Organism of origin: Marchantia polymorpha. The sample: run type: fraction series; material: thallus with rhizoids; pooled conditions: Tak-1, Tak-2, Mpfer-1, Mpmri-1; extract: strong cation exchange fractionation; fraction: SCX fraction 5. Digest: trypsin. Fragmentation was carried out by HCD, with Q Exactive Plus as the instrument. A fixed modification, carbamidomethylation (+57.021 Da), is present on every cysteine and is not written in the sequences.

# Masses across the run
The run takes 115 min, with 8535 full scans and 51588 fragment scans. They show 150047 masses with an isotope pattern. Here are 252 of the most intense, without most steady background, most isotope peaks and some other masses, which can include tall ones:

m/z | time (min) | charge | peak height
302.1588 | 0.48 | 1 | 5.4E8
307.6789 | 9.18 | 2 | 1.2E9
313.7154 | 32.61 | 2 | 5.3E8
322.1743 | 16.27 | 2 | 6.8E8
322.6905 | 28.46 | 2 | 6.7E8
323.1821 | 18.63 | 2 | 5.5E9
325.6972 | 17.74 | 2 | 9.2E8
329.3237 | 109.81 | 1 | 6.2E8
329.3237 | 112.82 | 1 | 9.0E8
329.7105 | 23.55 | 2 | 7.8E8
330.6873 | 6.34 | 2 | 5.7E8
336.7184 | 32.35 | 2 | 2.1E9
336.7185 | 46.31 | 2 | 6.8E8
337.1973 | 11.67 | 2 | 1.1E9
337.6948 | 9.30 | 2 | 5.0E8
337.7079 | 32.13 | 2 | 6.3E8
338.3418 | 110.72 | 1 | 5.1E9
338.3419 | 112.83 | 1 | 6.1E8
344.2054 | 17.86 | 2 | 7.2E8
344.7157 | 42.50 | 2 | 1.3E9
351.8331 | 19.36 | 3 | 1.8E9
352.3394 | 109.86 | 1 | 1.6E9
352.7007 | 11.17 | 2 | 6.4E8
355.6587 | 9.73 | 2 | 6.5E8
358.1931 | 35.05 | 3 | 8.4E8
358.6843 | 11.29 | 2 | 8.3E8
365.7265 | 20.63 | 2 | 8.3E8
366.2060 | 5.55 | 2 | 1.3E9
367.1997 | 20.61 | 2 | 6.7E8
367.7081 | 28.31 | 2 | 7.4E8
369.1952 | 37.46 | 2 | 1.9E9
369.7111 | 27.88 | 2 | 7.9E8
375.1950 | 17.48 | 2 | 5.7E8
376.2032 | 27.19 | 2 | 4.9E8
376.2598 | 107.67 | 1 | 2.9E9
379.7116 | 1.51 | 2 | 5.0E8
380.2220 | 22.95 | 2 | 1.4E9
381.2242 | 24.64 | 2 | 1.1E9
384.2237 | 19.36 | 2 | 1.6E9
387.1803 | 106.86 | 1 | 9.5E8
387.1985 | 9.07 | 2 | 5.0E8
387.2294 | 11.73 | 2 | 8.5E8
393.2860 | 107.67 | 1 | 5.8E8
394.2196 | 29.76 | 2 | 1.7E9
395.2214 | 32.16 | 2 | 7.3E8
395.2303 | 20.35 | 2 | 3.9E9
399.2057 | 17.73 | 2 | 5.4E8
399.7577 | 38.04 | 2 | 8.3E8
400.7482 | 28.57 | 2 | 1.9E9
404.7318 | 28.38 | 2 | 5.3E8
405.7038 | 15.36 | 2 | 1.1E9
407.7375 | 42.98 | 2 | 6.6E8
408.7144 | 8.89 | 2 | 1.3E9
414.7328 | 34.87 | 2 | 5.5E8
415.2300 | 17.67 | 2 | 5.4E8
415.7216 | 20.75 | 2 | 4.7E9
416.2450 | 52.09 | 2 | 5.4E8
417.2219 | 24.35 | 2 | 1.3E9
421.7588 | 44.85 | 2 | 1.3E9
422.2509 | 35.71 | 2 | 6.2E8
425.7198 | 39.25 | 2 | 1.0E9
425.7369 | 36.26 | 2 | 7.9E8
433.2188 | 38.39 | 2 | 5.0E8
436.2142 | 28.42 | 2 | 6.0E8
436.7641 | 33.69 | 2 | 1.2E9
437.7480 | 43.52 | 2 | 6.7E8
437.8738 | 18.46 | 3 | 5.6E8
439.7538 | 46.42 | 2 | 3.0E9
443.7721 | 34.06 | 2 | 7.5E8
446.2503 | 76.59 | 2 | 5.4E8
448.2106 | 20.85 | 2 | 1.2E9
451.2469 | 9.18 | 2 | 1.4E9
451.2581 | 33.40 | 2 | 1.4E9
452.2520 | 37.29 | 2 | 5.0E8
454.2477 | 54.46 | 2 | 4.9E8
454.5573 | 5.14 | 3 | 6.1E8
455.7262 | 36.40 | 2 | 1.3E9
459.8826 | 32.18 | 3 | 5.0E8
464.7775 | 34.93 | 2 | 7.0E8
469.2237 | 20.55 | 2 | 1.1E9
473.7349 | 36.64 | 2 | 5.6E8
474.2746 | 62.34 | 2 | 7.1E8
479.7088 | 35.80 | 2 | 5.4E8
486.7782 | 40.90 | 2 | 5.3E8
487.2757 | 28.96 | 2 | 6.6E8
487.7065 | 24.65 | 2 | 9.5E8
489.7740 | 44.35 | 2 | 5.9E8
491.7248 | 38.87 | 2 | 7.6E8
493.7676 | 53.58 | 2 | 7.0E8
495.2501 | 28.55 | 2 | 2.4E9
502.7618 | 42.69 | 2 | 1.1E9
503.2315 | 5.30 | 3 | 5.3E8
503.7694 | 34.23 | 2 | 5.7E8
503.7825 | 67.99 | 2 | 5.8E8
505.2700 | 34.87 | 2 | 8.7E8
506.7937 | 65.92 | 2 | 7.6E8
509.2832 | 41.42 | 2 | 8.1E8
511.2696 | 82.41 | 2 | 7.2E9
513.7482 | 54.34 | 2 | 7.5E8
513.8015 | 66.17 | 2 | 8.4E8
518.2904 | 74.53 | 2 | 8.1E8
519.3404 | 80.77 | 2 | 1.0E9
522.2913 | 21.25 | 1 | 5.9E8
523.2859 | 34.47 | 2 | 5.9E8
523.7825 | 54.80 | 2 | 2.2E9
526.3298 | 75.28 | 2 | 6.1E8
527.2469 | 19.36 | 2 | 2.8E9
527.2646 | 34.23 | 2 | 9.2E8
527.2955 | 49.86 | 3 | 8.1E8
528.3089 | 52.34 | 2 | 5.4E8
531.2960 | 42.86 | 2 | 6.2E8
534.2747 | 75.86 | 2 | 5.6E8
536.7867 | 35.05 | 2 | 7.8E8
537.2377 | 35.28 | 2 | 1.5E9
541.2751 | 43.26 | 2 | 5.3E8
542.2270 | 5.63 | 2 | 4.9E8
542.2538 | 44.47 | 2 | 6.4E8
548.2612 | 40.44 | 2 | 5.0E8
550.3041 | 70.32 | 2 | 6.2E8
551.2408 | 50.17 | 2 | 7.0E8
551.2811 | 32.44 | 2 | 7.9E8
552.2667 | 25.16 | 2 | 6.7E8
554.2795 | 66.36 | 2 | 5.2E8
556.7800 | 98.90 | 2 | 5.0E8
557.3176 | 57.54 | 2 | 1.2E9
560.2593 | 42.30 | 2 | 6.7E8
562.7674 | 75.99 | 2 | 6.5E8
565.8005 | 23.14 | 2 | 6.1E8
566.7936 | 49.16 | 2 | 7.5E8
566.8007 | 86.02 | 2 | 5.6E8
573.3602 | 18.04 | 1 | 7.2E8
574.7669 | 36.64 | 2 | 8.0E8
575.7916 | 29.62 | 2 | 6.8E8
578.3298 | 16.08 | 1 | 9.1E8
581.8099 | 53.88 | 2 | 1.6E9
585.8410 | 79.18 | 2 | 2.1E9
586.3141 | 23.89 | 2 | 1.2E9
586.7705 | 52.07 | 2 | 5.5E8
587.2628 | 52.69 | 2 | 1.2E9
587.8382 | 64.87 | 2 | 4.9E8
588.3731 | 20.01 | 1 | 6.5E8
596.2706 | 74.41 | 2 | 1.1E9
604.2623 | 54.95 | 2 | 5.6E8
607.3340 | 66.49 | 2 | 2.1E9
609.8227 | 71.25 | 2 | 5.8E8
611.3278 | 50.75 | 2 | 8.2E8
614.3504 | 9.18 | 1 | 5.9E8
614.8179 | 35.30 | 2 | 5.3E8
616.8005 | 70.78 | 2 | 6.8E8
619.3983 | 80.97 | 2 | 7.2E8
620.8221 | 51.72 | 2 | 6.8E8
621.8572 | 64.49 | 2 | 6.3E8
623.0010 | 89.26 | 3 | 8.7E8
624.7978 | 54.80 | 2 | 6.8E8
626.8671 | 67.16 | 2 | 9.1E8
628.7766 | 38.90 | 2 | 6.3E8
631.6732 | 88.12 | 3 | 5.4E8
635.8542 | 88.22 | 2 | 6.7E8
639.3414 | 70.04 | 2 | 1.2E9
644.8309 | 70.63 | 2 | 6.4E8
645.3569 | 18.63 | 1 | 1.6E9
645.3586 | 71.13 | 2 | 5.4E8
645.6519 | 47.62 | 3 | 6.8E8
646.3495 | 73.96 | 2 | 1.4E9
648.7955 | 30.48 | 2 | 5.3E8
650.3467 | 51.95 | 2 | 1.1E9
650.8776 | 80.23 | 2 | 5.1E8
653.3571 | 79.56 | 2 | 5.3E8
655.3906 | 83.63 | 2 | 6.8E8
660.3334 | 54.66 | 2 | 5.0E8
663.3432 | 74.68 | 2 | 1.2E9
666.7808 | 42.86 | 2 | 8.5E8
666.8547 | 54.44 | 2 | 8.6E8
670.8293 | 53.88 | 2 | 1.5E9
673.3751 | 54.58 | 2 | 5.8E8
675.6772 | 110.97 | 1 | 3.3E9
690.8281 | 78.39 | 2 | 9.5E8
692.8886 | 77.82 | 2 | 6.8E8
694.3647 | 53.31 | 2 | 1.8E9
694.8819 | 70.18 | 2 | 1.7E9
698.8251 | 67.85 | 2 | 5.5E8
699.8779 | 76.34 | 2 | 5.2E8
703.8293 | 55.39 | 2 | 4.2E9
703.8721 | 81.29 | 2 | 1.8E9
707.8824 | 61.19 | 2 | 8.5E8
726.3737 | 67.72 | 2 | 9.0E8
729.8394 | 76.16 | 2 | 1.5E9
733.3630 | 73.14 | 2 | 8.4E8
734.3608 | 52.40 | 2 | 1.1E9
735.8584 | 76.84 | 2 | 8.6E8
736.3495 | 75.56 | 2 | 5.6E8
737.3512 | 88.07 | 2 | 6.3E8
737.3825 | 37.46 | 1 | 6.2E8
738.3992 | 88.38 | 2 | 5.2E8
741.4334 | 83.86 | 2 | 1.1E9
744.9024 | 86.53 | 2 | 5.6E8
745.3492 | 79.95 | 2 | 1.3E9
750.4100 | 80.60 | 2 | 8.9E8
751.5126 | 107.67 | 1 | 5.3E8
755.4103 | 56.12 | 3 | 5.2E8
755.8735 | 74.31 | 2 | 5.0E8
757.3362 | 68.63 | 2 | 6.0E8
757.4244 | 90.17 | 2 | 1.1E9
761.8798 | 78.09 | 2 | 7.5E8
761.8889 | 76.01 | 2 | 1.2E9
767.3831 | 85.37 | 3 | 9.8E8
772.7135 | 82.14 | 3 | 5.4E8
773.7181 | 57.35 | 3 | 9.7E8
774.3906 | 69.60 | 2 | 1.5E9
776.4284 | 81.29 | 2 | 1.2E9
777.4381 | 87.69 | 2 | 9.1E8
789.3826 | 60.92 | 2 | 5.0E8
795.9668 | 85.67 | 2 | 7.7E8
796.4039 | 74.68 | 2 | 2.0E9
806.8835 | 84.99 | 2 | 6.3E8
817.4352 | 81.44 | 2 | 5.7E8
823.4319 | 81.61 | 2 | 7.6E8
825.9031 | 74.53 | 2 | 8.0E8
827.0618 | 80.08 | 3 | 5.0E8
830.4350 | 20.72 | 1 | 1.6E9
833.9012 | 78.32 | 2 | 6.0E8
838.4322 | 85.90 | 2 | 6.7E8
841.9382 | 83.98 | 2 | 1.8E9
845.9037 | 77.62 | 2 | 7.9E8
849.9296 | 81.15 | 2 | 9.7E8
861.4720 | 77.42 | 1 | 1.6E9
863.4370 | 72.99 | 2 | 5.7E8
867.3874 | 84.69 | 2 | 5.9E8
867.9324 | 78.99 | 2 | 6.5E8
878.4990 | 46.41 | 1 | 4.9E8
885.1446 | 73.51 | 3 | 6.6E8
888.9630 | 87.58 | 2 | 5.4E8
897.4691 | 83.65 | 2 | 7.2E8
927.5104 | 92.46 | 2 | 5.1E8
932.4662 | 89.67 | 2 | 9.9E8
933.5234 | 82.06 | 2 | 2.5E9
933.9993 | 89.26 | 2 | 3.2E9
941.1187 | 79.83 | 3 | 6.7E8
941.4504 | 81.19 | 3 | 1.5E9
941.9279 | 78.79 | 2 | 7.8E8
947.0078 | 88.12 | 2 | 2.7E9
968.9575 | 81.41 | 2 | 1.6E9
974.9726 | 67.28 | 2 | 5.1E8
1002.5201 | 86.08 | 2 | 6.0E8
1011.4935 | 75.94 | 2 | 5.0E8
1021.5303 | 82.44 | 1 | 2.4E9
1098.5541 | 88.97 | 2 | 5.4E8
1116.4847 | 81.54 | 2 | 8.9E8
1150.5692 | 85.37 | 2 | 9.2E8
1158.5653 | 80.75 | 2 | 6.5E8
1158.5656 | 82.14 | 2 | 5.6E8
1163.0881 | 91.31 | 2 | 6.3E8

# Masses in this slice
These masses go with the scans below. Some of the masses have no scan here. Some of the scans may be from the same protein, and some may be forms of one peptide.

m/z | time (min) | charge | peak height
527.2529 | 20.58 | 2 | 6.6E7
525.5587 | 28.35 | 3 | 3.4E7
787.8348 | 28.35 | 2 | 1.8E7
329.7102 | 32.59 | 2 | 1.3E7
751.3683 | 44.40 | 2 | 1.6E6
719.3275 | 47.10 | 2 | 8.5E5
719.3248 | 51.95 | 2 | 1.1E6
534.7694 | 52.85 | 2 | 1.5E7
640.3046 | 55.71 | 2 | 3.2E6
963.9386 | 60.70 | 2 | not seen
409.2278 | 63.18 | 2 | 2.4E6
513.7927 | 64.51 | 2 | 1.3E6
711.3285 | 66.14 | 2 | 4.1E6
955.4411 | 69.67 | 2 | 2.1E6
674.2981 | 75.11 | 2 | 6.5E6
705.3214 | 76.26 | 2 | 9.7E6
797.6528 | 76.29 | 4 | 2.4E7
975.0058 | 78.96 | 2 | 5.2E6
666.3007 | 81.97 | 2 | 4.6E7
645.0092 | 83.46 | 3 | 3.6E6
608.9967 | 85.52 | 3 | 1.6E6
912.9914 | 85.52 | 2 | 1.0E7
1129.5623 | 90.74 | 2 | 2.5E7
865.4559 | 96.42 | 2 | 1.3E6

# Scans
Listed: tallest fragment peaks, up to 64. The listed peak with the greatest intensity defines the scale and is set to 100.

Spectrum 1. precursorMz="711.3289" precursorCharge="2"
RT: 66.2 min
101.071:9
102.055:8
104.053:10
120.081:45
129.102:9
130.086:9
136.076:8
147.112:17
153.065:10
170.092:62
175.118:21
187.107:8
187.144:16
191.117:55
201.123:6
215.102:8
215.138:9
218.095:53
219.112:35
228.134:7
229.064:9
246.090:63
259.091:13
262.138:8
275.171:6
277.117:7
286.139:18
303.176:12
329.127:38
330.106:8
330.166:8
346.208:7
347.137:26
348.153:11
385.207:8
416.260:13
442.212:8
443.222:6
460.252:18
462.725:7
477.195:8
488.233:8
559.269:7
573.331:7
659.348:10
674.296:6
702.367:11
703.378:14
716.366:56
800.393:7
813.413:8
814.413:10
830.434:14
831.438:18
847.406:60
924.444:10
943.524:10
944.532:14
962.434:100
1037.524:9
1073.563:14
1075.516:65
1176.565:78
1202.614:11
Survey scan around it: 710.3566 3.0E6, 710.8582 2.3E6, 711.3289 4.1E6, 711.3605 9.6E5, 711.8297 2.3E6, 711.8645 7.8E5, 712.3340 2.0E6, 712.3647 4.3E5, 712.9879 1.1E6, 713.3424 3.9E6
Suggested sequence: NMTLDMGNEIQR
ID confidence: confident, 99%
Fragment assignments: 175.118 [y1 +R], 303.176 [y2 +Q], 416.260 [y3 +I], 659.348 [y5 +NE], 716.366 [y6 +G], 847.406 [y7 +M], 962.434 [y8 +D], 1075.516 [y9 +L], 1176.565 [y10 +T], 246.090 [b2 +NM], 347.137 [b3 +T], 229.064 [b2-NH3], 329.127 [b3-H2O], 442.212 [b4-H2O], 218.095 [a2], 187.144 [TL-CO internal], 215.138 [TL internal], 330.166 [TLD internal], 101.071 [Imm-Q], 102.055 [Imm-E], 104.053 [Imm-M]
Apparently also in the isolation window: AFEELQEINAQK [z=2] - 147.112 [y1], 219.112 [b2], 275.171 [y2], 346.208 [y3], 348.153 [b3], 460.252 [y4], 477.195 [b4], 573.331 [y5], 830.434 [y7], 943.524 [y8]

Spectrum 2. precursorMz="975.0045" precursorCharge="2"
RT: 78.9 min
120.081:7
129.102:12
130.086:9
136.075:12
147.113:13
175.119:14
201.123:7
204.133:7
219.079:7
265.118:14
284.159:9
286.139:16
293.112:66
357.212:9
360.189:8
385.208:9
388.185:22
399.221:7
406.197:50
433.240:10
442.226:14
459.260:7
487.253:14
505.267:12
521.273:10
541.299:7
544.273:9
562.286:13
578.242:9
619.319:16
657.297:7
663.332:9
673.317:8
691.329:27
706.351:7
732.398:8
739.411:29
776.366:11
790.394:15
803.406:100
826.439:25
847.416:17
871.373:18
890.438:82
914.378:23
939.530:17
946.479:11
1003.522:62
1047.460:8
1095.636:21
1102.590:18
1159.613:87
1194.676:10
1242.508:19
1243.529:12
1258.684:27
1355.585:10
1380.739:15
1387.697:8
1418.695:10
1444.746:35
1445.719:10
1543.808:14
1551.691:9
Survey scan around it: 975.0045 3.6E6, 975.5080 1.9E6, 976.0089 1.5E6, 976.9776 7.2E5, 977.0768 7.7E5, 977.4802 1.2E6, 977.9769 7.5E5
Suggested sequence: EYIVGEVGVLSPGQM[+15.9949]QVK
ID confidence: confident, 99%
Fragment assignments: 147.113 [y1 +K], 521.273 [y4 +M[+15.9949]QV], 706.351 [y6 +GQ], 803.406 [y7 +P], 890.438 [y8 +S], 1003.522 [y9 +L], 1102.590 [y10 +V], 1159.613 [y11 +G], 1258.684 [y12 +V], 1444.746 [y14 +GE], 1543.808 [y15 +V], 293.112 [b2 +EY], 406.197 [b3 +I], 505.267 [b4 +V], 562.286 [b5 +G], 691.329 [b6 +E], 790.394 [b7 +V], 847.416 [b8 +G], 946.479 [b9 +V], 129.102 [y1-H2O], 130.086 [y1-NH3], 357.212 [y3-NH3], 739.411 [y7-CH4SO], 826.439 [y8-CH4SO], 939.530 [y9-CH4SO], 1194.676 [y12-CH4SO], 1380.739 [y14-CH4SO], 388.185 [b3-H2O], 487.253 [b4-H2O], 544.273 [b5-H2O], 673.317 [b6-H2O], 265.118 [a2], 663.332 [a6], 201.123 [LS internal], 286.139 [VGE internal], 385.208 [VGEV internal], 399.221 [IVGE internal], 657.297 [PGQM[+15.9949]QV internal], 136.075 [Imm-Y]

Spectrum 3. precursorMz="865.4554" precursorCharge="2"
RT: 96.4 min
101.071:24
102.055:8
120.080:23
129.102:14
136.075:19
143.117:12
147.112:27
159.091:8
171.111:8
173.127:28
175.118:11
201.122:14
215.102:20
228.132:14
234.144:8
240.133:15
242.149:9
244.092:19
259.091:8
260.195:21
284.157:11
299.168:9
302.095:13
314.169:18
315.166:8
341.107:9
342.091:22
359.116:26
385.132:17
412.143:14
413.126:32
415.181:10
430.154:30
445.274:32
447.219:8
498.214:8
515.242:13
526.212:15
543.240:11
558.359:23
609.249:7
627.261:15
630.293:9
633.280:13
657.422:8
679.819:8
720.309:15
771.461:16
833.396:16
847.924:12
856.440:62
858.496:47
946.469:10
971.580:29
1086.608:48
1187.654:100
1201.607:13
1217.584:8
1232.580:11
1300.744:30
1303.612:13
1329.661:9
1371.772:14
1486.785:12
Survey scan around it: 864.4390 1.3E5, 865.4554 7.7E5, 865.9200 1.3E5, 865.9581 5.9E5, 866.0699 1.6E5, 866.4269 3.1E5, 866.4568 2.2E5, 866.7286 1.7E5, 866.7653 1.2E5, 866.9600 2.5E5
Suggested sequence: QDDALTDLSNVLGQLK
ID confidence: confident, 99%
Fragment assignments: 147.112 [y1 +K], 260.195 [y2 +L], 445.274 [y4 +GQ], 558.359 [y5 +L], 657.422 [y6 +V], 771.461 [y7 +N], 858.496 [y8 +S], 971.580 [y9 +L], 1086.608 [y10 +D], 1187.654 [y11 +T], 1300.744 [y12 +L], 1371.772 [y13 +A], 1486.785 [y14 +D], 244.092 [b2 +QD], 359.116 [b3 +D], 430.154 [b4 +A], 543.240 [b5 +L], 129.102 [y1-H2O], 341.107 [b3-H2O], 342.091 [b3-NH3], 412.143 [b4-H2O], 413.126 [b4-NH3], 526.212 [b5-NH3], 627.261 [b6-NH3], 101.071 [a1], 515.242 [a5], 856.440 [precursor-H2O++], 143.117 [LG-CO internal], 171.111 [LG internal], 173.127 [LS-CO internal], 201.122 [LS internal], 242.149 [QL internal], 299.168 [LGQ internal], 302.095 [DDA internal], 315.166 [LSN internal], 415.181 [DDAL internal]

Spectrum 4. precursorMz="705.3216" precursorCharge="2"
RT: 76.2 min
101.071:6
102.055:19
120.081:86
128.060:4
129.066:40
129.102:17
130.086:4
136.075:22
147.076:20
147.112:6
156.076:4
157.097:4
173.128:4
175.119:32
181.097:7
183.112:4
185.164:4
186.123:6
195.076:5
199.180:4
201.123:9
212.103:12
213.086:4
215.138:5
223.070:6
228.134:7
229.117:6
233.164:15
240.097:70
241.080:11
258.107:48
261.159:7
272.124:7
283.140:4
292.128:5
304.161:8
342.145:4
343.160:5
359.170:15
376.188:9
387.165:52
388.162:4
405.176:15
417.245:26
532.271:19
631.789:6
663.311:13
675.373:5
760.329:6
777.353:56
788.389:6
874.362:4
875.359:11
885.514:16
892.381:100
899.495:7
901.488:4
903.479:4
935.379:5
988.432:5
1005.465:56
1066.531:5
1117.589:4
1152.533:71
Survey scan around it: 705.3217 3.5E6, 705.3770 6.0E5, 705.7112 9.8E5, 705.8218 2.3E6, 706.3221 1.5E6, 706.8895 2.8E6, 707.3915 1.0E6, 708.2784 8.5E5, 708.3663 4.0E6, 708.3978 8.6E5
Suggested sequence: EQFLDNMDLER
ID confidence: confident, 99%
Fragment assignments: 175.119 [y1 +R], 304.161 [y2 +E], 417.245 [y3 +L], 532.271 [y4 +D], 663.311 [y5 +M], 777.353 [y6 +N], 892.381 [y7 +D], 1005.465 [y8 +L], 1152.533 [y9 +F], 258.107 [b2 +EQ], 405.176 [b3 +F], 760.329 [y6-NH3], 874.362 [y7-H2O], 875.359 [y7-NH3], 988.432 [y8-NH3], 631.789 [y10-H2O++], 240.097 [b2-H2O], 241.080 [b2-NH3], 387.165 [b3-H2O], 102.055 [a1], 201.123 [LD-CO internal], 229.117 [LD internal], 233.164 [FL-CO internal], 261.159 [FL internal], 343.160 [LDN internal], 376.188 [FLD internal], 101.071 [Imm-Q], 120.081 [Imm-F]

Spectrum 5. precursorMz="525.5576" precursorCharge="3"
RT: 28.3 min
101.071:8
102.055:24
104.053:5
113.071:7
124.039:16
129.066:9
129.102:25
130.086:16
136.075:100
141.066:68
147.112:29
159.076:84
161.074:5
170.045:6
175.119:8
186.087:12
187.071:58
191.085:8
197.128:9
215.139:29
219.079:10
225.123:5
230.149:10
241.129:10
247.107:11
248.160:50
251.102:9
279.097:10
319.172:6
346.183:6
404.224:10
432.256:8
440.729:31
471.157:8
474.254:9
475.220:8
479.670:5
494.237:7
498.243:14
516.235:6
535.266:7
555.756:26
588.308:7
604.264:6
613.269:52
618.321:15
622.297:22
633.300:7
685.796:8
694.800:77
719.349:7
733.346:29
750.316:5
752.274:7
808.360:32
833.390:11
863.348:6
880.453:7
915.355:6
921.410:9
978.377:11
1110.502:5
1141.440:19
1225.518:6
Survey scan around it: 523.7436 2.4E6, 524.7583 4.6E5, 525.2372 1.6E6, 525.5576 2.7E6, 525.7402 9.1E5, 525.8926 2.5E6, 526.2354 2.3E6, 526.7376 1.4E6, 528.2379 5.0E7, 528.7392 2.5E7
Suggested sequence: GEYDDDSRYPETK
ID confidence: confident, 99%
Fragment assignments: 147.112 [y1 +K], 248.160 [y2 +T], 474.254 [y4 +PE], 880.453 [y7 +SRY], 440.729 [y7++], 498.243 [y8++ +D], 1110.502 [y9 +D], 555.756 [y9++], 613.269 [y10++ +D], 694.800 [y11++ +Y], 187.071 [b2 +GE], 129.102 [y1-H2O], 130.086 [y1-NH3], 230.149 [y2-H2O], 604.264 [y10-H2O++], 685.796 [y11-H2O++], 750.316 [y12-H2O++], 159.076 [a2], 251.102 [YD-CO internal], 279.097 [YD internal], 102.055 [Imm-E], 136.075 [Imm-Y]

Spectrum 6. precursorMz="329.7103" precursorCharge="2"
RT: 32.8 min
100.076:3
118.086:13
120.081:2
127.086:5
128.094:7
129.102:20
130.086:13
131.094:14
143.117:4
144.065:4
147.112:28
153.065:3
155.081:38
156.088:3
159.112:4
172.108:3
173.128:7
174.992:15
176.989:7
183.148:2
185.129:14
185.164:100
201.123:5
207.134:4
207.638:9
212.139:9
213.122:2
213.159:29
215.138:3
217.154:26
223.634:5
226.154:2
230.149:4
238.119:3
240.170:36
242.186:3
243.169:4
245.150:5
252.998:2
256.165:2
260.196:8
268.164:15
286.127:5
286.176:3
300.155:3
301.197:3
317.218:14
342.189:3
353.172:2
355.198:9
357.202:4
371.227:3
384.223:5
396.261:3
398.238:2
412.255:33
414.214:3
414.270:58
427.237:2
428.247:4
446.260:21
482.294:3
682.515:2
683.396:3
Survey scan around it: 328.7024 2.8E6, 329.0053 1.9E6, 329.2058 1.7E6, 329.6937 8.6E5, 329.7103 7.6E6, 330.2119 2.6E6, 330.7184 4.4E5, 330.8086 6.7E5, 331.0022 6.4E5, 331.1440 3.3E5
Suggested sequence: unassigned

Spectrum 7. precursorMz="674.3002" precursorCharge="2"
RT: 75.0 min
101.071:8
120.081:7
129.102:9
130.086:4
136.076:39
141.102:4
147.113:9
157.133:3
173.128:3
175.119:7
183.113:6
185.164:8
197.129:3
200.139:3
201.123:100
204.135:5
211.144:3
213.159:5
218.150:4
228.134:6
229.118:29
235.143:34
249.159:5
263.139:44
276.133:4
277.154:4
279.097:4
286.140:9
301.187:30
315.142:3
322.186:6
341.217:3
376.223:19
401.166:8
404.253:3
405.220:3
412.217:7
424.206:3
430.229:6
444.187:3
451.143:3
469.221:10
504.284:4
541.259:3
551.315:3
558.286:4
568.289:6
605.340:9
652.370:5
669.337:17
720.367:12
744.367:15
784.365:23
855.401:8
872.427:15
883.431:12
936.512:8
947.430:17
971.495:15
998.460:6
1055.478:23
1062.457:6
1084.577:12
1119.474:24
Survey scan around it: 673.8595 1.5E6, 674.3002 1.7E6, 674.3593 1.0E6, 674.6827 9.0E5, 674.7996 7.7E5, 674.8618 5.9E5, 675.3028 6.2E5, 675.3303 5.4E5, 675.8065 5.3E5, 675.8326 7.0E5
Suggested sequence: DLGDYDTVM[+15.9949]FR
ID confidence: confident, 99%
Fragment assignments: 175.119 [y1 +R], 322.186 [y2 +F], 469.221 [y3 +M[+15.9949]], 568.289 [y4 +V], 669.337 [y5 +T], 784.365 [y6 +D], 947.430 [y7 +Y], 1062.457 [y8 +D], 1119.474 [y9 +G], 229.118 [b2 +DL], 286.140 [b3 +G], 401.166 [b4 +D], 605.340 [y5-CH4SO], 720.367 [y6-CH4SO], 883.431 [y7-CH4SO], 998.460 [y8-CH4SO], 1055.478 [y9-CH4SO], 201.123 [a2], 279.097 [DY internal], 451.143 [GDYD internal], 120.081 [Imm-F], 136.076 [Imm-Y]
Apparently also in the isolation window: VYLVQWQEPGK [z=2] - 147.113 [y1], 204.135 [y2], 263.139 [b2], 301.187 [y3], 376.223 [b3], 430.229 [y4], 558.286 [y5], 744.367 [y6], 872.427 [y7], 971.495 [y8], 1084.577 [y9]

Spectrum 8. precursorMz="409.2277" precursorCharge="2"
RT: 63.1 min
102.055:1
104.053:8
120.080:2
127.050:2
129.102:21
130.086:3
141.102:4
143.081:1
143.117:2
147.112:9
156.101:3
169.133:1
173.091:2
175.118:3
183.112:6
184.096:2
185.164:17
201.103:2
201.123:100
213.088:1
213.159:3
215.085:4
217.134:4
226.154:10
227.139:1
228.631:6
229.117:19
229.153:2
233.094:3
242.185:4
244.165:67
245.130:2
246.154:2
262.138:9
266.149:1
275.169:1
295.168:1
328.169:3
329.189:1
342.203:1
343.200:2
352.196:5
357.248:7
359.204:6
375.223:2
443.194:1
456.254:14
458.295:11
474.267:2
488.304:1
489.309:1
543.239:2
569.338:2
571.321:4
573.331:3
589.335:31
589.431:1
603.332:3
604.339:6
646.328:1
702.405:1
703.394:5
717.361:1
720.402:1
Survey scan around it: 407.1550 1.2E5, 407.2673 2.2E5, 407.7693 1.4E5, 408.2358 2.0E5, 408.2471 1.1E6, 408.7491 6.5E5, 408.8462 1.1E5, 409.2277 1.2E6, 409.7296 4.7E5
Suggested sequence: DLMTLPK
ID confidence: probable, 85%
Fragment assignments: 147.112 [y1 +K], 244.165 [y2 +P], 357.248 [y3 +L], 458.295 [y4 +T], 589.335 [y5 +M], 295.168 [y5++], 229.117 [b2 +DL], 129.102 [y1-H2O], 130.086 [y1-NH3], 226.154 [y2-H2O], 227.139 [y2-NH3], 571.321 [y5-H2O], 343.200 [y6-NH3++], 443.194 [b4-H2O], 201.123 [a2], 215.085 [MT-H2O internal], 217.134 [LM-CO internal], 233.094 [MT internal], 245.130 [LM internal], 104.053 [Imm-M]

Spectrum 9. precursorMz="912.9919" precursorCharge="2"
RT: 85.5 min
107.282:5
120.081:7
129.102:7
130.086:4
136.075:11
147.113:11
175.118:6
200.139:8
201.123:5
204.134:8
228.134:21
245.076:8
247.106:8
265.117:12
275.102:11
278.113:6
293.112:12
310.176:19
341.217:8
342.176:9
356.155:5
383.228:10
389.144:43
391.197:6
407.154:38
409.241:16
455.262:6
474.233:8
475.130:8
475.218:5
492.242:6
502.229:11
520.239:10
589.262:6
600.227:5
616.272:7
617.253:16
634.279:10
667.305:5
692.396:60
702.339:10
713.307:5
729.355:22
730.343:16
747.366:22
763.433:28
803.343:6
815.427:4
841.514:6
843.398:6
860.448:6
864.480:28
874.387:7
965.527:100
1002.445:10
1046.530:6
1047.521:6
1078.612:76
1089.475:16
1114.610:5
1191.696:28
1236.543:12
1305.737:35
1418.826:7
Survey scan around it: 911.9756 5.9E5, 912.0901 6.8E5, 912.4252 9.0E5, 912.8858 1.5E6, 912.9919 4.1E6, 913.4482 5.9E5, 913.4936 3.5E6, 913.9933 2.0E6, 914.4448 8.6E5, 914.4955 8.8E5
Suggested sequence: EYNLNLITTAPSVVYK
ID confidence: confident, 99%
Fragment assignments: 147.113 [y1 +K], 310.176 [y2 +Y], 409.241 [y3 +V], 692.396 [y6 +PSV], 763.433 [y7 +A], 864.480 [y8 +T], 965.527 [y9 +T], 1078.612 [y10 +I], 1191.696 [y11 +L], 1305.737 [y12 +N], 1418.826 [y13 +L], 293.112 [b2 +EY], 407.154 [b3 +N], 520.239 [b4 +L], 634.279 [b5 +N], 747.366 [b6 +L], 860.448 [b7 +I], 129.102 [y1-H2O], 130.086 [y1-NH3], 275.102 [b2-H2O], 389.144 [b3-H2O], 502.229 [b4-H2O], 616.272 [b5-H2O], 617.253 [b5-NH3], 729.355 [b6-H2O], 730.343 [b6-NH3], 265.117 [a2], 492.242 [a4], 200.139 [NL-CO internal], 228.134 [NL internal], 278.113 [YN internal], 341.217 [LNL internal], 342.176 [NLN internal], 383.228 [PSVV internal], 391.197 [YNL internal], 455.262 [NLNL internal], 136.075 [Imm-Y]
Apparently also in the isolation window: DEDDLFSGAAFCYGTR [z=2] - 175.118 [y1], 245.076 [b2], 475.130 [b4], 803.343 [y6], 874.387 [y7], 1002.445 [y9], 1089.475 [y10], 1236.543 [y11]

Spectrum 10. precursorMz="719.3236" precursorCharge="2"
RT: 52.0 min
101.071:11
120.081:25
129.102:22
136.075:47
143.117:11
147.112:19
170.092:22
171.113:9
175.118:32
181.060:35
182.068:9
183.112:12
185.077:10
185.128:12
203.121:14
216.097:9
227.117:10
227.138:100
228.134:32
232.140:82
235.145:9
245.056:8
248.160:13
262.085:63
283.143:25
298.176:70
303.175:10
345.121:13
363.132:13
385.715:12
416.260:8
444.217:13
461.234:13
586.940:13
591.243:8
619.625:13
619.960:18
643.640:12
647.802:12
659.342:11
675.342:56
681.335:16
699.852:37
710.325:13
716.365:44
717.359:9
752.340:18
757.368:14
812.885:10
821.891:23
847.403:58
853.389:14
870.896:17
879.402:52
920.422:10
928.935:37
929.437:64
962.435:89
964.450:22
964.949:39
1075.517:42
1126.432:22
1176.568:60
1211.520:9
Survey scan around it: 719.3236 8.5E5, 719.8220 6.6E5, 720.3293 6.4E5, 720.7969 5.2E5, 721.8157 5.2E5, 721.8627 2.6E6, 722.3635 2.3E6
Relative to scan 1, this peptide measures about 15.99 Da heavier. Recurring here: scan 1's y2, y3, y5, y6, y7, y8, y9 and y10. Shifted by that mass: scan 1's b2 to 262.085, b3 to 363.132.
Suggested sequence: NM[+15.9949]TLDMGNEIQR
ID confidence: confident, 99%
Fragment assignments: 175.118 [y1 +R], 303.175 [y2 +Q], 416.260 [y3 +I], 659.342 [y5 +NE], 716.365 [y6 +G], 847.403 [y7 +M], 962.435 [y8 +D], 1075.517 [y9 +L], 1176.568 [y10 +T], 262.085 [b2 +NM[+15.9949]], 363.132 [b3 +T], 591.243 [b5 +LD], 245.056 [b2-NH3], 345.121 [b3-H2O], 710.325 [precursor-H2O++], 101.071 [Imm-Q]

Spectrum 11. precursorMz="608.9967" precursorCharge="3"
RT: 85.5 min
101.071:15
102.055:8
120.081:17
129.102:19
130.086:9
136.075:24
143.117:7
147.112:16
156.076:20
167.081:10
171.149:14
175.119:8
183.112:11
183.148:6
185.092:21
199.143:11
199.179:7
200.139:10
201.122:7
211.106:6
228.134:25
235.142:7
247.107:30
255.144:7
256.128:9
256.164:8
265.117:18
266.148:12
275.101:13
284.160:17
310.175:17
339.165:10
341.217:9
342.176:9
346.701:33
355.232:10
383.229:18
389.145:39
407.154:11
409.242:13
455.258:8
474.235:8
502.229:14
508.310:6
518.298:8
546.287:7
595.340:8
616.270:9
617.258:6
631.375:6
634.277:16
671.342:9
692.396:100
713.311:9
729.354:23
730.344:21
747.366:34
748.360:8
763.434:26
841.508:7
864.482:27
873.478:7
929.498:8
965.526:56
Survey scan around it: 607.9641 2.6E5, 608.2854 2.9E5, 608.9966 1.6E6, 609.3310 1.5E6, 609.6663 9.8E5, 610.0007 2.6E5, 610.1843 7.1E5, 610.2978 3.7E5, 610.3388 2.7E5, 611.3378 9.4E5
Same neutral mass as scan 9, at another charge and at about the same time. Shared peaks include scan 9's b6, y1, y2, y3, y6, y7, y8 and y9.
Suggested sequence: EYNLNLITTAPSVVYK
ID confidence: confident, 99%
Fragment assignments: 147.112 [y1 +K], 310.175 [y2 +Y], 409.242 [y3 +V], 508.310 [y4 +V], 595.340 [y5 +S], 692.396 [y6 +P], 346.701 [y6++], 763.434 [y7 +A], 864.482 [y8 +T], 965.526 [y9 +T], 407.154 [b3 +EYN], 634.277 [b5 +LN], 747.366 [b6 +L], 129.102 [y1-H2O], 130.086 [y1-NH3], 275.101 [b2-H2O], 389.145 [b3-H2O], 502.229 [b4-H2O], 616.270 [b5-H2O], 617.258 [b5-NH3], 729.354 [b6-H2O], 730.344 [b6-NH3], 102.055 [a1], 265.117 [a2], 167.081 [PS-H2O internal], 171.149 [VV-CO internal], 185.092 [PS internal], 199.143 [VV internal], 200.139 [NL-CO internal], 228.134 [NL internal], 256.128 [APS internal], 266.148 [PSV-H2O internal], 284.160 [PSV internal], 341.217 [LNL internal], 342.176 [NLN internal], 383.229 [PSVV internal], 455.258 [NLNL internal], 546.287 [PSVVY internal], 136.075 [Imm-Y]

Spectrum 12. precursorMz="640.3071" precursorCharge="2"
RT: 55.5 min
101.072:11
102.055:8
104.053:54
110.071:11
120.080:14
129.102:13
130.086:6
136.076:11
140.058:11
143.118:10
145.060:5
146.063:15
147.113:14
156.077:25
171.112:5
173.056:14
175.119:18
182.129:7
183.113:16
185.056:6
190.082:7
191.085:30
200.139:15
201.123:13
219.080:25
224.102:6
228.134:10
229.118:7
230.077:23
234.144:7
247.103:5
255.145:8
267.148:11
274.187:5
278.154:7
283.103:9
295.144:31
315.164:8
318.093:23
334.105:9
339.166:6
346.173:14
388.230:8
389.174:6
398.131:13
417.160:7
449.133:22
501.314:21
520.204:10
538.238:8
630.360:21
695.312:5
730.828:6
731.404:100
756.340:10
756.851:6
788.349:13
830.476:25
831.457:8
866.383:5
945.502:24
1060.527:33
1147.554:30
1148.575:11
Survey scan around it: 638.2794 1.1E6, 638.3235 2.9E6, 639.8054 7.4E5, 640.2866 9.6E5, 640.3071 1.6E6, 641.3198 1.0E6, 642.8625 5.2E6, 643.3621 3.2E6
Suggested sequence: MSDDVTELNVR at M+1
ID confidence: confident, 99%
Fragment assignments: 175.119 [y1 +R], 274.187 [y2 +V], 388.230 [y3 +N], 501.314 [y4 +L], 630.360 [y5 +E], 731.404 [y6 +T], 830.476 [y7 +V], 945.502 [y8 +D], 1060.527 [y9 +D], 1147.554 [y10 +S], 219.080 [b2 +MS], 334.105 [b3 +D], 449.133 [b4 +D], 191.085 [a2], 183.113 [VT-H2O internal], 200.139 [LN-CO internal], 201.123 [VT internal], 228.134 [LN internal], 318.093 [SDD internal], 417.160 [SDDV internal], 102.055 [Imm-E], 104.053 [Imm-M]

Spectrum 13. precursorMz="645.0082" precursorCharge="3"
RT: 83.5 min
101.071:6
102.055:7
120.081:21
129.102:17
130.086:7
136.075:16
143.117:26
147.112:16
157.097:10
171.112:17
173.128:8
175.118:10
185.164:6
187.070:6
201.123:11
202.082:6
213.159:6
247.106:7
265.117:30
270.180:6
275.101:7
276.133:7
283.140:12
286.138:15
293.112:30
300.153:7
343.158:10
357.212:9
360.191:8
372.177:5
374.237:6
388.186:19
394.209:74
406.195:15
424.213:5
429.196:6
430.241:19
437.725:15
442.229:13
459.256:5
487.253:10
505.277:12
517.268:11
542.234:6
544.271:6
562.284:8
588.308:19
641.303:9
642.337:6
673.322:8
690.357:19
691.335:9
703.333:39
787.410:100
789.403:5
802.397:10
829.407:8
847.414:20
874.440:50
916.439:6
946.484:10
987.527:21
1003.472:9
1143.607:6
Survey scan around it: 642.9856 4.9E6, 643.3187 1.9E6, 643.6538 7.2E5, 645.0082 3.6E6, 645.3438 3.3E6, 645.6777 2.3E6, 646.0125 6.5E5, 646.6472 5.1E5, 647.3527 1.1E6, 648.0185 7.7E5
Compared with scan 2, the neutral mass is about 15.99 Da lighter. Shared peaks include that scan's b2, b3, b5, b8, b9 and y1. Shifted by that mass: scan 2's y4 to 505.277, y6 to 690.357, y7 to 787.410, y8 to 874.440, y9 to 987.527.
Suggested sequence: EYIVGEVGVLSPGQMQVK
ID confidence: confident, 99%
Fragment assignments: 147.112 [y1 +K], 374.237 [y3 +QV], 505.277 [y4 +M], 690.357 [y6 +GQ], 787.410 [y7 +P], 394.209 [y7++], 874.440 [y8 +S], 437.725 [y8++], 987.527 [y9 +L], 1143.607 [y11 +GV], 293.112 [b2 +EY], 406.195 [b3 +I], 562.284 [b5 +VG], 847.414 [b8 +EVG], 946.484 [b9 +V], 129.102 [y1-H2O], 130.086 [y1-NH3], 357.212 [y3-NH3], 275.101 [b2-H2O], 388.186 [b3-H2O], 487.253 [b4-H2O], 544.271 [b5-H2O], 673.322 [b6-H2O], 829.407 [b8-H2O], 102.055 [a1], 265.117 [a2], 157.097 [VG internal], 173.128 [LS-CO internal], 185.164 [IV-CO internal], 187.070 [GE internal], 201.123 [LS internal], 213.159 [IV internal], 270.180 [IVG internal], 283.140 [PGQ internal], 286.138 [VGE internal], 343.158 [GEVG internal], 542.234 [PGQMQ internal], 641.303 [PGQMQV internal], 101.071 [Imm-Q], 136.075 [Imm-Y]
Apparently also in the isolation window: AVEELFQLSNVDASPASR [z=3] - 171.112 [b2], 175.118 [y1], 300.153 [b3], 429.196 [b4], 430.241 [y4], 517.268 [y5], 588.308 [y6], 703.333 [y7], 802.397 [y8], 916.439 [y9], 1003.472 [y10]

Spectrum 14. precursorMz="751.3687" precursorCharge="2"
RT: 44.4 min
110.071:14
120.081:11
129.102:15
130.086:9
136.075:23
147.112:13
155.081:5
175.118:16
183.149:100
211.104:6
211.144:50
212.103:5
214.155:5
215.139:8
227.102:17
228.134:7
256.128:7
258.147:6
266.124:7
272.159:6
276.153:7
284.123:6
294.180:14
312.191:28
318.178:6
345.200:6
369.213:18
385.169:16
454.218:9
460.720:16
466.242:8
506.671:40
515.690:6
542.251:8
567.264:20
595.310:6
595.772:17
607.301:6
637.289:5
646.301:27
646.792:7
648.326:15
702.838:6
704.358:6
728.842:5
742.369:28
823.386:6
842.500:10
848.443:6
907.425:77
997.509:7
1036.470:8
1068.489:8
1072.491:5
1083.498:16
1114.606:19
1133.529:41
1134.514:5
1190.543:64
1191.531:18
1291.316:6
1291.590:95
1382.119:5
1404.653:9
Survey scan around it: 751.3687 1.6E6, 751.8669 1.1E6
Suggested sequence: PITGPEPNTEQYR
ID confidence: confident, 99%
Fragment assignments: 175.118 [y1 +R], 466.242 [y3 +QY], 907.425 [y7], 454.218 [y7++], 1036.470 [y8 +E], 1133.529 [y9 +P], 567.264 [y9++], 1190.543 [y10 +G], 595.772 [y10++], 1291.590 [y11 +T], 646.301 [y11++], 1404.653 [y12 +I], 702.838 [y12++], 211.144 [b2 +PI], 312.191 [b3 +T], 369.213 [b4 +G], 595.310 [b6 +PE], 637.289 [y11-H2O++], 294.180 [b3-H2O], 183.149 [a2], 742.369 [precursor-H2O++], 155.081 [GP internal], 212.103 [PN internal], 215.139 [IT internal], 227.102 [PE internal], 256.128 [TGP internal], 272.159 [ITG internal], 284.123 [GPE internal], 385.169 [TGPE internal], 136.075 [Imm-Y]

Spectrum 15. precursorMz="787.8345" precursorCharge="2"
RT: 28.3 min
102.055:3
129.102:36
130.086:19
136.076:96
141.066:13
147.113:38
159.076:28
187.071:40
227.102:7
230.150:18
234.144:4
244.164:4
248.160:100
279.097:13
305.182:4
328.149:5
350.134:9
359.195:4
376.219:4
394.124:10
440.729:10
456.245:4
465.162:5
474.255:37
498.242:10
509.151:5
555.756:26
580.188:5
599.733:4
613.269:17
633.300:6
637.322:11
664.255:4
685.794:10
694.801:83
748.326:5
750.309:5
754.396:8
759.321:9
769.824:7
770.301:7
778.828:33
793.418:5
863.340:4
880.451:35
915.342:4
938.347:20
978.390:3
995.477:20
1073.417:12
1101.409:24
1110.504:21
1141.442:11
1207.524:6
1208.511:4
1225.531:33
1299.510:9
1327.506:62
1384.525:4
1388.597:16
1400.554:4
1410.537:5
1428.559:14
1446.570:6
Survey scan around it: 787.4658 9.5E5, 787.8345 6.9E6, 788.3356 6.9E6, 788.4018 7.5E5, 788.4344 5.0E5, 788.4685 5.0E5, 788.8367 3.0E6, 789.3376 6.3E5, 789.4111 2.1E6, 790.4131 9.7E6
Same neutral mass as scan 5, at another charge and at about the same time. Shared peaks include that scan's y4, y7, y7++, y8++, y9, y9++, y10++ and y11++.
Suggested sequence: GEYDDDSRYPETK
ID confidence: confident, 99%
Fragment assignments: 147.113 [y1 +K], 248.160 [y2 +T], 474.255 [y4 +PE], 637.322 [y5 +Y], 793.418 [y6 +R], 880.451 [y7 +S], 440.729 [y7++], 995.477 [y8 +D], 498.242 [y8++], 1110.504 [y9 +D], 555.756 [y9++], 1225.531 [y10 +D], 613.269 [y10++], 1388.597 [y11 +Y], 694.801 [y11++], 759.321 [y12++ +E], 187.071 [b2 +GE], 350.134 [b3 +Y], 465.162 [b4 +D], 580.188 [b5 +D], 938.347 [b8 +DSR], 1101.409 [b9 +Y], 599.733 [b10++ +P], 1327.506 [b11 +E], 664.255 [b11++], 1428.559 [b12 +T], 129.102 [y1-H2O], 130.086 [y1-NH3], 230.150 [y2-H2O], 359.195 [y3-H2O], 456.245 [y4-H2O], 1207.524 [y10-H2O], 1208.511 [y10-NH3], 685.794 [y11-H2O++], 1410.537 [b12-H2O], 159.076 [a2], 1073.417 [a9], 1299.510 [a11], 1400.554 [a12], 778.828 [precursor-H2O++], 227.102 [PE internal], 279.097 [YD internal], 328.149 [PET internal], 394.124 [YDD internal], 509.151 [YDDD internal], 102.055 [Imm-E], 136.076 [Imm-Y]

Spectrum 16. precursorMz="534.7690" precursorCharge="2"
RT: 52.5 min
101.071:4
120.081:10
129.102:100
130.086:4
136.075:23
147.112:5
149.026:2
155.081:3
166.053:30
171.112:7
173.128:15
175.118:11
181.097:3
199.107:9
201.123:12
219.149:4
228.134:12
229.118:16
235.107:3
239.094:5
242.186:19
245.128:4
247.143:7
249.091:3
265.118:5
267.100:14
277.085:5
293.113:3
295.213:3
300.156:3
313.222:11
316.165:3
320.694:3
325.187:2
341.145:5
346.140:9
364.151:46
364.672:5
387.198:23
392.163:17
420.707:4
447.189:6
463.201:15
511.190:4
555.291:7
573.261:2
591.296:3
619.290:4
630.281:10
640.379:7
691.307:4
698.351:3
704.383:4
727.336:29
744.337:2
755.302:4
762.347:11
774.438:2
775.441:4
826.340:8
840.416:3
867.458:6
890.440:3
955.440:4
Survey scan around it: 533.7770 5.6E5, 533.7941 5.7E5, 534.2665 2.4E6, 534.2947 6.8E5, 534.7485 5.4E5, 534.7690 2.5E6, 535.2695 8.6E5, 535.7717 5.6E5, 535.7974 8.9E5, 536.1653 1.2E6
Suggested sequence: IDLPGADPDR
ID confidence: confident, 99%
Fragment assignments: 175.118 [y1 +R], 387.198 [y3 +PD], 573.261 [y5 +AD], 630.281 [y6 +G], 727.336 [y7 +P], 840.416 [y8 +L], 420.707 [y8++], 955.440 [y9 +D], 229.118 [b2 +ID], 201.123 [a2]

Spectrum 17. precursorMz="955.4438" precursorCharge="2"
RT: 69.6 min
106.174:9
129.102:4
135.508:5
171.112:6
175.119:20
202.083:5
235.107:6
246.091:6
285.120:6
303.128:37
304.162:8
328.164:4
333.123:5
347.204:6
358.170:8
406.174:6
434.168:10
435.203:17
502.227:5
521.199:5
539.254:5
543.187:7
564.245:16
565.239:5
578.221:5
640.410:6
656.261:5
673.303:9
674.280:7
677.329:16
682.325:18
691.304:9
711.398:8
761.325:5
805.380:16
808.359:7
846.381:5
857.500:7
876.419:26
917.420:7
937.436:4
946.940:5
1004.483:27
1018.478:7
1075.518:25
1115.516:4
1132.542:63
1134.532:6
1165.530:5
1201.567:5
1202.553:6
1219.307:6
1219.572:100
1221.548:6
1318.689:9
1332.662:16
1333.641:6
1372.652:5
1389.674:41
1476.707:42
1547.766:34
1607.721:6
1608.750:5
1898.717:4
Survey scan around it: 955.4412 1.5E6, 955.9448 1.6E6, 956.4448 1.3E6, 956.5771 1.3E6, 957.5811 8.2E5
Suggested sequence: TSNMSGLSGAQAQLEMER
ID confidence: confident, 99%
Fragment assignments: 175.119 [y1 +R], 304.162 [y2 +E], 435.203 [y3 +M], 564.245 [y4 +E], 677.329 [y5 +L], 805.380 [y6 +Q], 876.419 [y7 +A], 1004.483 [y8 +Q], 1075.518 [y9 +A], 1132.542 [y10 +G], 1219.572 [y11 +S], 1332.662 [y12 +L], 1389.674 [y13 +G], 1476.707 [y14 +S], 1607.721 [y15 +M], 303.128 [b3 +TSN], 434.168 [b4 +M], 521.199 [b5 +S], 578.221 [b6 +G], 691.304 [b7 +L], 1115.516 [y10-NH3], 1201.567 [y11-H2O], 1202.553 [y11-NH3], 1372.652 [y13-NH3], 285.120 [b3-H2O], 673.303 [b7-H2O], 674.280 [b7-NH3], 761.325 [b8-NH3], 406.174 [a4], 946.940 [precursor-NH3++], 171.112 [GL internal], 202.083 [SN internal], 246.091 [NM internal], 333.123 [SNM internal]

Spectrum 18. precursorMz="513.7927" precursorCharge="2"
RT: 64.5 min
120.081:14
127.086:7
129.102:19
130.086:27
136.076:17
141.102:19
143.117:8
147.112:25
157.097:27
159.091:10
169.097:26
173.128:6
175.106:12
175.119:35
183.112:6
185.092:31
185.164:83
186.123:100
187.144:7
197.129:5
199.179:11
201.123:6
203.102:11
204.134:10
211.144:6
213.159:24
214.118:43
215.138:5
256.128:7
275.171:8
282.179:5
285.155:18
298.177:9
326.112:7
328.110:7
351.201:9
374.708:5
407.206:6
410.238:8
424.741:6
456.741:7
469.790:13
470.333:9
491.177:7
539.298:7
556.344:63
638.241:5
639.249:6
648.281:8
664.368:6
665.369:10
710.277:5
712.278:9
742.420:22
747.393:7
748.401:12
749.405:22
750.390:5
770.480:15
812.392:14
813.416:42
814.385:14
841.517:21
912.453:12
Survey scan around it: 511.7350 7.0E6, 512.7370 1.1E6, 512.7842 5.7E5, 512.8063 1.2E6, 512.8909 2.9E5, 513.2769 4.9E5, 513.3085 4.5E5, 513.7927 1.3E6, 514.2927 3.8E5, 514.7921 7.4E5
Suggested sequence: NVAWPALQK
ID confidence: probable, 95%
Fragment assignments: 147.112 [y1 +K], 275.171 [y2 +Q], 556.344 [y5 +PAL], 742.420 [y6 +W], 214.118 [b2 +NV], 285.155 [b3 +A], 129.102 [y1-H2O], 130.086 [y1-NH3], 186.123 [a2], 282.179 [PAL internal], 410.238 [PALQ internal], 159.091 [Imm-W]

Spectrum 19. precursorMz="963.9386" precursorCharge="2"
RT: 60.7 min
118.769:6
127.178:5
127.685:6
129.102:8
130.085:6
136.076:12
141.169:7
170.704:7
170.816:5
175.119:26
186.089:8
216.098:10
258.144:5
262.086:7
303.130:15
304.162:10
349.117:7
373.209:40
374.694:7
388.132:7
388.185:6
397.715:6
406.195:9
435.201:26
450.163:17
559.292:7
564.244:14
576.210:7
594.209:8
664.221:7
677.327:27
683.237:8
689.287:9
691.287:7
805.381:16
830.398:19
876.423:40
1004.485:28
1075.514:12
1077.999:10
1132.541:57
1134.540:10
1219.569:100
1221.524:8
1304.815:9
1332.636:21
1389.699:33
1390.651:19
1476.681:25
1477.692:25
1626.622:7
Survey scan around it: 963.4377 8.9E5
Suggested sequence: TSNM[+15.9949]SGLSGAQAQLEMER at M+1
ID confidence: confident, 99%
Fragment assignments: 175.119 [y1 +R], 304.162 [y2 +E], 435.201 [y3 +M], 564.244 [y4 +E], 677.327 [y5 +L], 805.381 [y6 +Q], 876.423 [y7 +A], 1004.485 [y8 +Q], 1075.514 [y9 +A], 1132.541 [y10 +G], 1219.569 [y11 +S], 1332.636 [y12 +L], 1389.699 [y13 +G], 303.130 [b3 +TSN], 450.163 [b4 +M[+15.9949]], 594.209 [b6 +SG], 576.210 [b6-H2O], 689.287 [b7-H2O], 216.098 [SGA internal], 258.144 [SGL internal], 262.086 [NM[+15.9949] internal], 349.117 [SNM[+15.9949] internal]

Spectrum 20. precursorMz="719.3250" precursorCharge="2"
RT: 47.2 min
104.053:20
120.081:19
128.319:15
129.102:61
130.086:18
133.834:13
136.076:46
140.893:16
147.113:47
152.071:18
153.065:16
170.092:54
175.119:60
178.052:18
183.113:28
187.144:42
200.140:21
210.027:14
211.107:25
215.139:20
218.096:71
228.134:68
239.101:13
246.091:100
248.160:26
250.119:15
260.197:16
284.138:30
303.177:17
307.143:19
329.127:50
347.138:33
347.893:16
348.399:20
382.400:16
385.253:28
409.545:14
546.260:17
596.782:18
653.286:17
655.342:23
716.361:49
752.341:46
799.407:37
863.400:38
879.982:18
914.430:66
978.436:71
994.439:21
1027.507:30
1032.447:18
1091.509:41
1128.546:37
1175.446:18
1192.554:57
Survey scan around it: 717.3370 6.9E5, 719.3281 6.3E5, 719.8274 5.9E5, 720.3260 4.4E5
Same precursor as scan 10, but 5 min earlier. A modification may sit on another residue here, which would move the fragments between the two sites. Shared peaks include scan 10's y1, y2 and y6.
Suggested sequence: NMTLDM[+15.9949]GNEIQR
ID confidence: confident, 99%
Fragment assignments: 175.119 [y1 +R], 303.177 [y2 +Q], 716.361 [y6], 863.400 [y7 +M[+15.9949]], 978.436 [y8 +D], 1091.509 [y9 +L], 546.260 [y9++], 1192.554 [y10 +T], 596.782 [y10++], 246.091 [b2 +NM], 347.138 [b3 +T], 799.407 [y7-CH4SO], 914.430 [y8-CH4SO], 329.127 [b3-H2O], 218.096 [a2], 104.053 [Imm-M]

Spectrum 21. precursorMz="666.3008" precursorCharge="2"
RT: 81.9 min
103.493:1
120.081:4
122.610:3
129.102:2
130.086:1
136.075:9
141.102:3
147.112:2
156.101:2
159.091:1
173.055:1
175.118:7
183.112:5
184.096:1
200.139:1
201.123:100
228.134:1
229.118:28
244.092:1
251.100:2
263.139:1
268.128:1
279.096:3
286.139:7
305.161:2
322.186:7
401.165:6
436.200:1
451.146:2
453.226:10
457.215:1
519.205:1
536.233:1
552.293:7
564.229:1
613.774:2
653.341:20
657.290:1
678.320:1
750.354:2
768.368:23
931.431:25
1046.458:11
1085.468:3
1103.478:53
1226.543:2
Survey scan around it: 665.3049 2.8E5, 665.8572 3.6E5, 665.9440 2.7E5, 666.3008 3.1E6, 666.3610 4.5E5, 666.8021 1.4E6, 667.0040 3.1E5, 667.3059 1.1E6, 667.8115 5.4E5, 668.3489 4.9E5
Compared with scan 7, this peptide measures about 16.00 Da lighter. Shared peaks include that scan's b2, b3, b4, y1 and y2. Moved by the same mass: that scan's y3 to 453.226, y4 to 552.293, y5 to 653.341, y6 to 768.368, y7 to 931.431.
Suggested sequence: DLGDYDTVMFR
ID confidence: confident, 99%
Fragment assignments: 175.118 [y1 +R], 322.186 [y2 +F], 453.226 [y3 +M], 552.293 [y4 +V], 653.341 [y5 +T], 768.368 [y6 +D], 931.431 [y7 +Y], 1046.458 [y8 +D], 1103.478 [y9 +G], 229.118 [b2 +DL], 286.139 [b3 +G], 401.165 [b4 +D], 564.229 [b5 +Y], 305.161 [y2-NH3], 436.200 [y3-NH3], 750.354 [y6-H2O], 457.215 [y7-H2O++], 1085.468 [y9-H2O], 268.128 [b3-H2O], 201.123 [a2], 536.233 [a5], 657.290 [precursor-H2O++], 173.055 [GD internal], 251.100 [DY-CO internal], 279.096 [DY internal], 451.146 [GDYD internal], 120.081 [Imm-F], 136.075 [Imm-Y]

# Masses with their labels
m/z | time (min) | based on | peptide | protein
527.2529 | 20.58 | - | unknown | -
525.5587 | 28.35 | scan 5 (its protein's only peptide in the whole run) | GEYDDDSRYPETK | Vacuolar protein sorting-associated protein 29 (A0A176W8D3) (rests on one peptide)
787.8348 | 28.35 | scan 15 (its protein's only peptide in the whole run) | GEYDDDSRYPETK | Vacuolar protein sorting-associated protein 29 (A0A176W8D3) (rests on one peptide)
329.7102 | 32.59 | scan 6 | unknown | -
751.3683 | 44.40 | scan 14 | PITGPEPNTEQYR | t-SNARE coiled-coil homology domain-containing protein (A0AAF6BWV0)
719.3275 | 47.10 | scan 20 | NMTLDM[+15.9949]GNEIQR | t-SNARE coiled-coil homology domain-containing protein (A0AAF6BWV0)
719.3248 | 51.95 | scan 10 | NM[+15.9949]TLDMGNEIQR | t-SNARE coiled-coil homology domain-containing protein (A0AAF6BWV0)
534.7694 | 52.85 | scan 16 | IDLPGADPDR | Translation factor GUF1 homolog, chloroplastic (A0AAF6C177)
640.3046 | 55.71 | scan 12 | MSDDVTELNVR at M+1 | t-SNARE coiled-coil homology domain-containing protein (A0AAF6BWV0)
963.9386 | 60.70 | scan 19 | TSNM[+15.9949]SGLSGAQAQLEMER at M+1 | t-SNARE coiled-coil homology domain-containing protein (A0AAF6BWV0)
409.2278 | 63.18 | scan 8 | DLMTLPK | -
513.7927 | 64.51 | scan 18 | NVAWPALQK | NADH dehydrogenase [ubiquinone] 1 alpha subcomplex subunit 11 (A0A176W9C0)
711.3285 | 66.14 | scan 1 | NMTLDMGNEIQR | t-SNARE coiled-coil homology domain-containing protein (A0AAF6BWV0)
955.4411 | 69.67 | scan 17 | TSNMSGLSGAQAQLEMER | t-SNARE coiled-coil homology domain-containing protein (A0AAF6BWV0)
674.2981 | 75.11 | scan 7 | DLGDYDTVM[+15.9949]FR | NADH dehydrogenase [ubiquinone] 1 alpha subcomplex subunit 11 (A0A176W9C0)
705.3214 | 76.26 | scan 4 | EQFLDNMDLER | Translation factor GUF1 homolog, chloroplastic (A0AAF6C177)
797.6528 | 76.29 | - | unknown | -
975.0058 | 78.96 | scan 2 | EYIVGEVGVLSPGQM[+15.9949]QVK | Translation factor GUF1 homolog, chloroplastic (A0AAF6C177)
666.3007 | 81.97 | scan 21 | DLGDYDTVMFR | NADH dehydrogenase [ubiquinone] 1 alpha subcomplex subunit 11 (A0A176W9C0)
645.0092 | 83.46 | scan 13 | EYIVGEVGVLSPGQMQVK | Translation factor GUF1 homolog, chloroplastic (A0AAF6C177)
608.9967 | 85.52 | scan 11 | EYNLNLITTAPSVVYK | Translation factor GUF1 homolog, chloroplastic (A0AAF6C177)
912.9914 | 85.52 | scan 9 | EYNLNLITTAPSVVYK | Translation factor GUF1 homolog, chloroplastic (A0AAF6C177)
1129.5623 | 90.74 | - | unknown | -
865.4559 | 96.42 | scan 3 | QDDALTDLSNVLGQLK | t-SNARE coiled-coil homology domain-containing protein (A0AAF6BWV0)

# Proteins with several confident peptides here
- Scans 1, 3, 10, 12, 14, 17, 19 and 20: 5 peptides of t-SNARE coiled-coil homology domain-containing protein (Mp_7g06700, A0AAF6BWV0). These scans cover residues 338-350, 376-393, 396-423 and 431-441 of its 455 residues.
- Scans 2, 4, 9, 11, 13 and 16: 4 peptides of Translation factor GUF1 homolog, chloroplastic (Mp_7g18810, A0AAF6C177). These scans cover residues 163-173, 258-267, 356-373 and 483-498 of its 725 residues.
- Scans 7, 18 and 21: 2 peptides of NADH dehydrogenase [ubiquinone] 1 alpha subcomplex subunit 11 (AXG93_3036s1190, A0A176W9C0). These scans cover residues 33-43 and 74-82 of its 180 residues.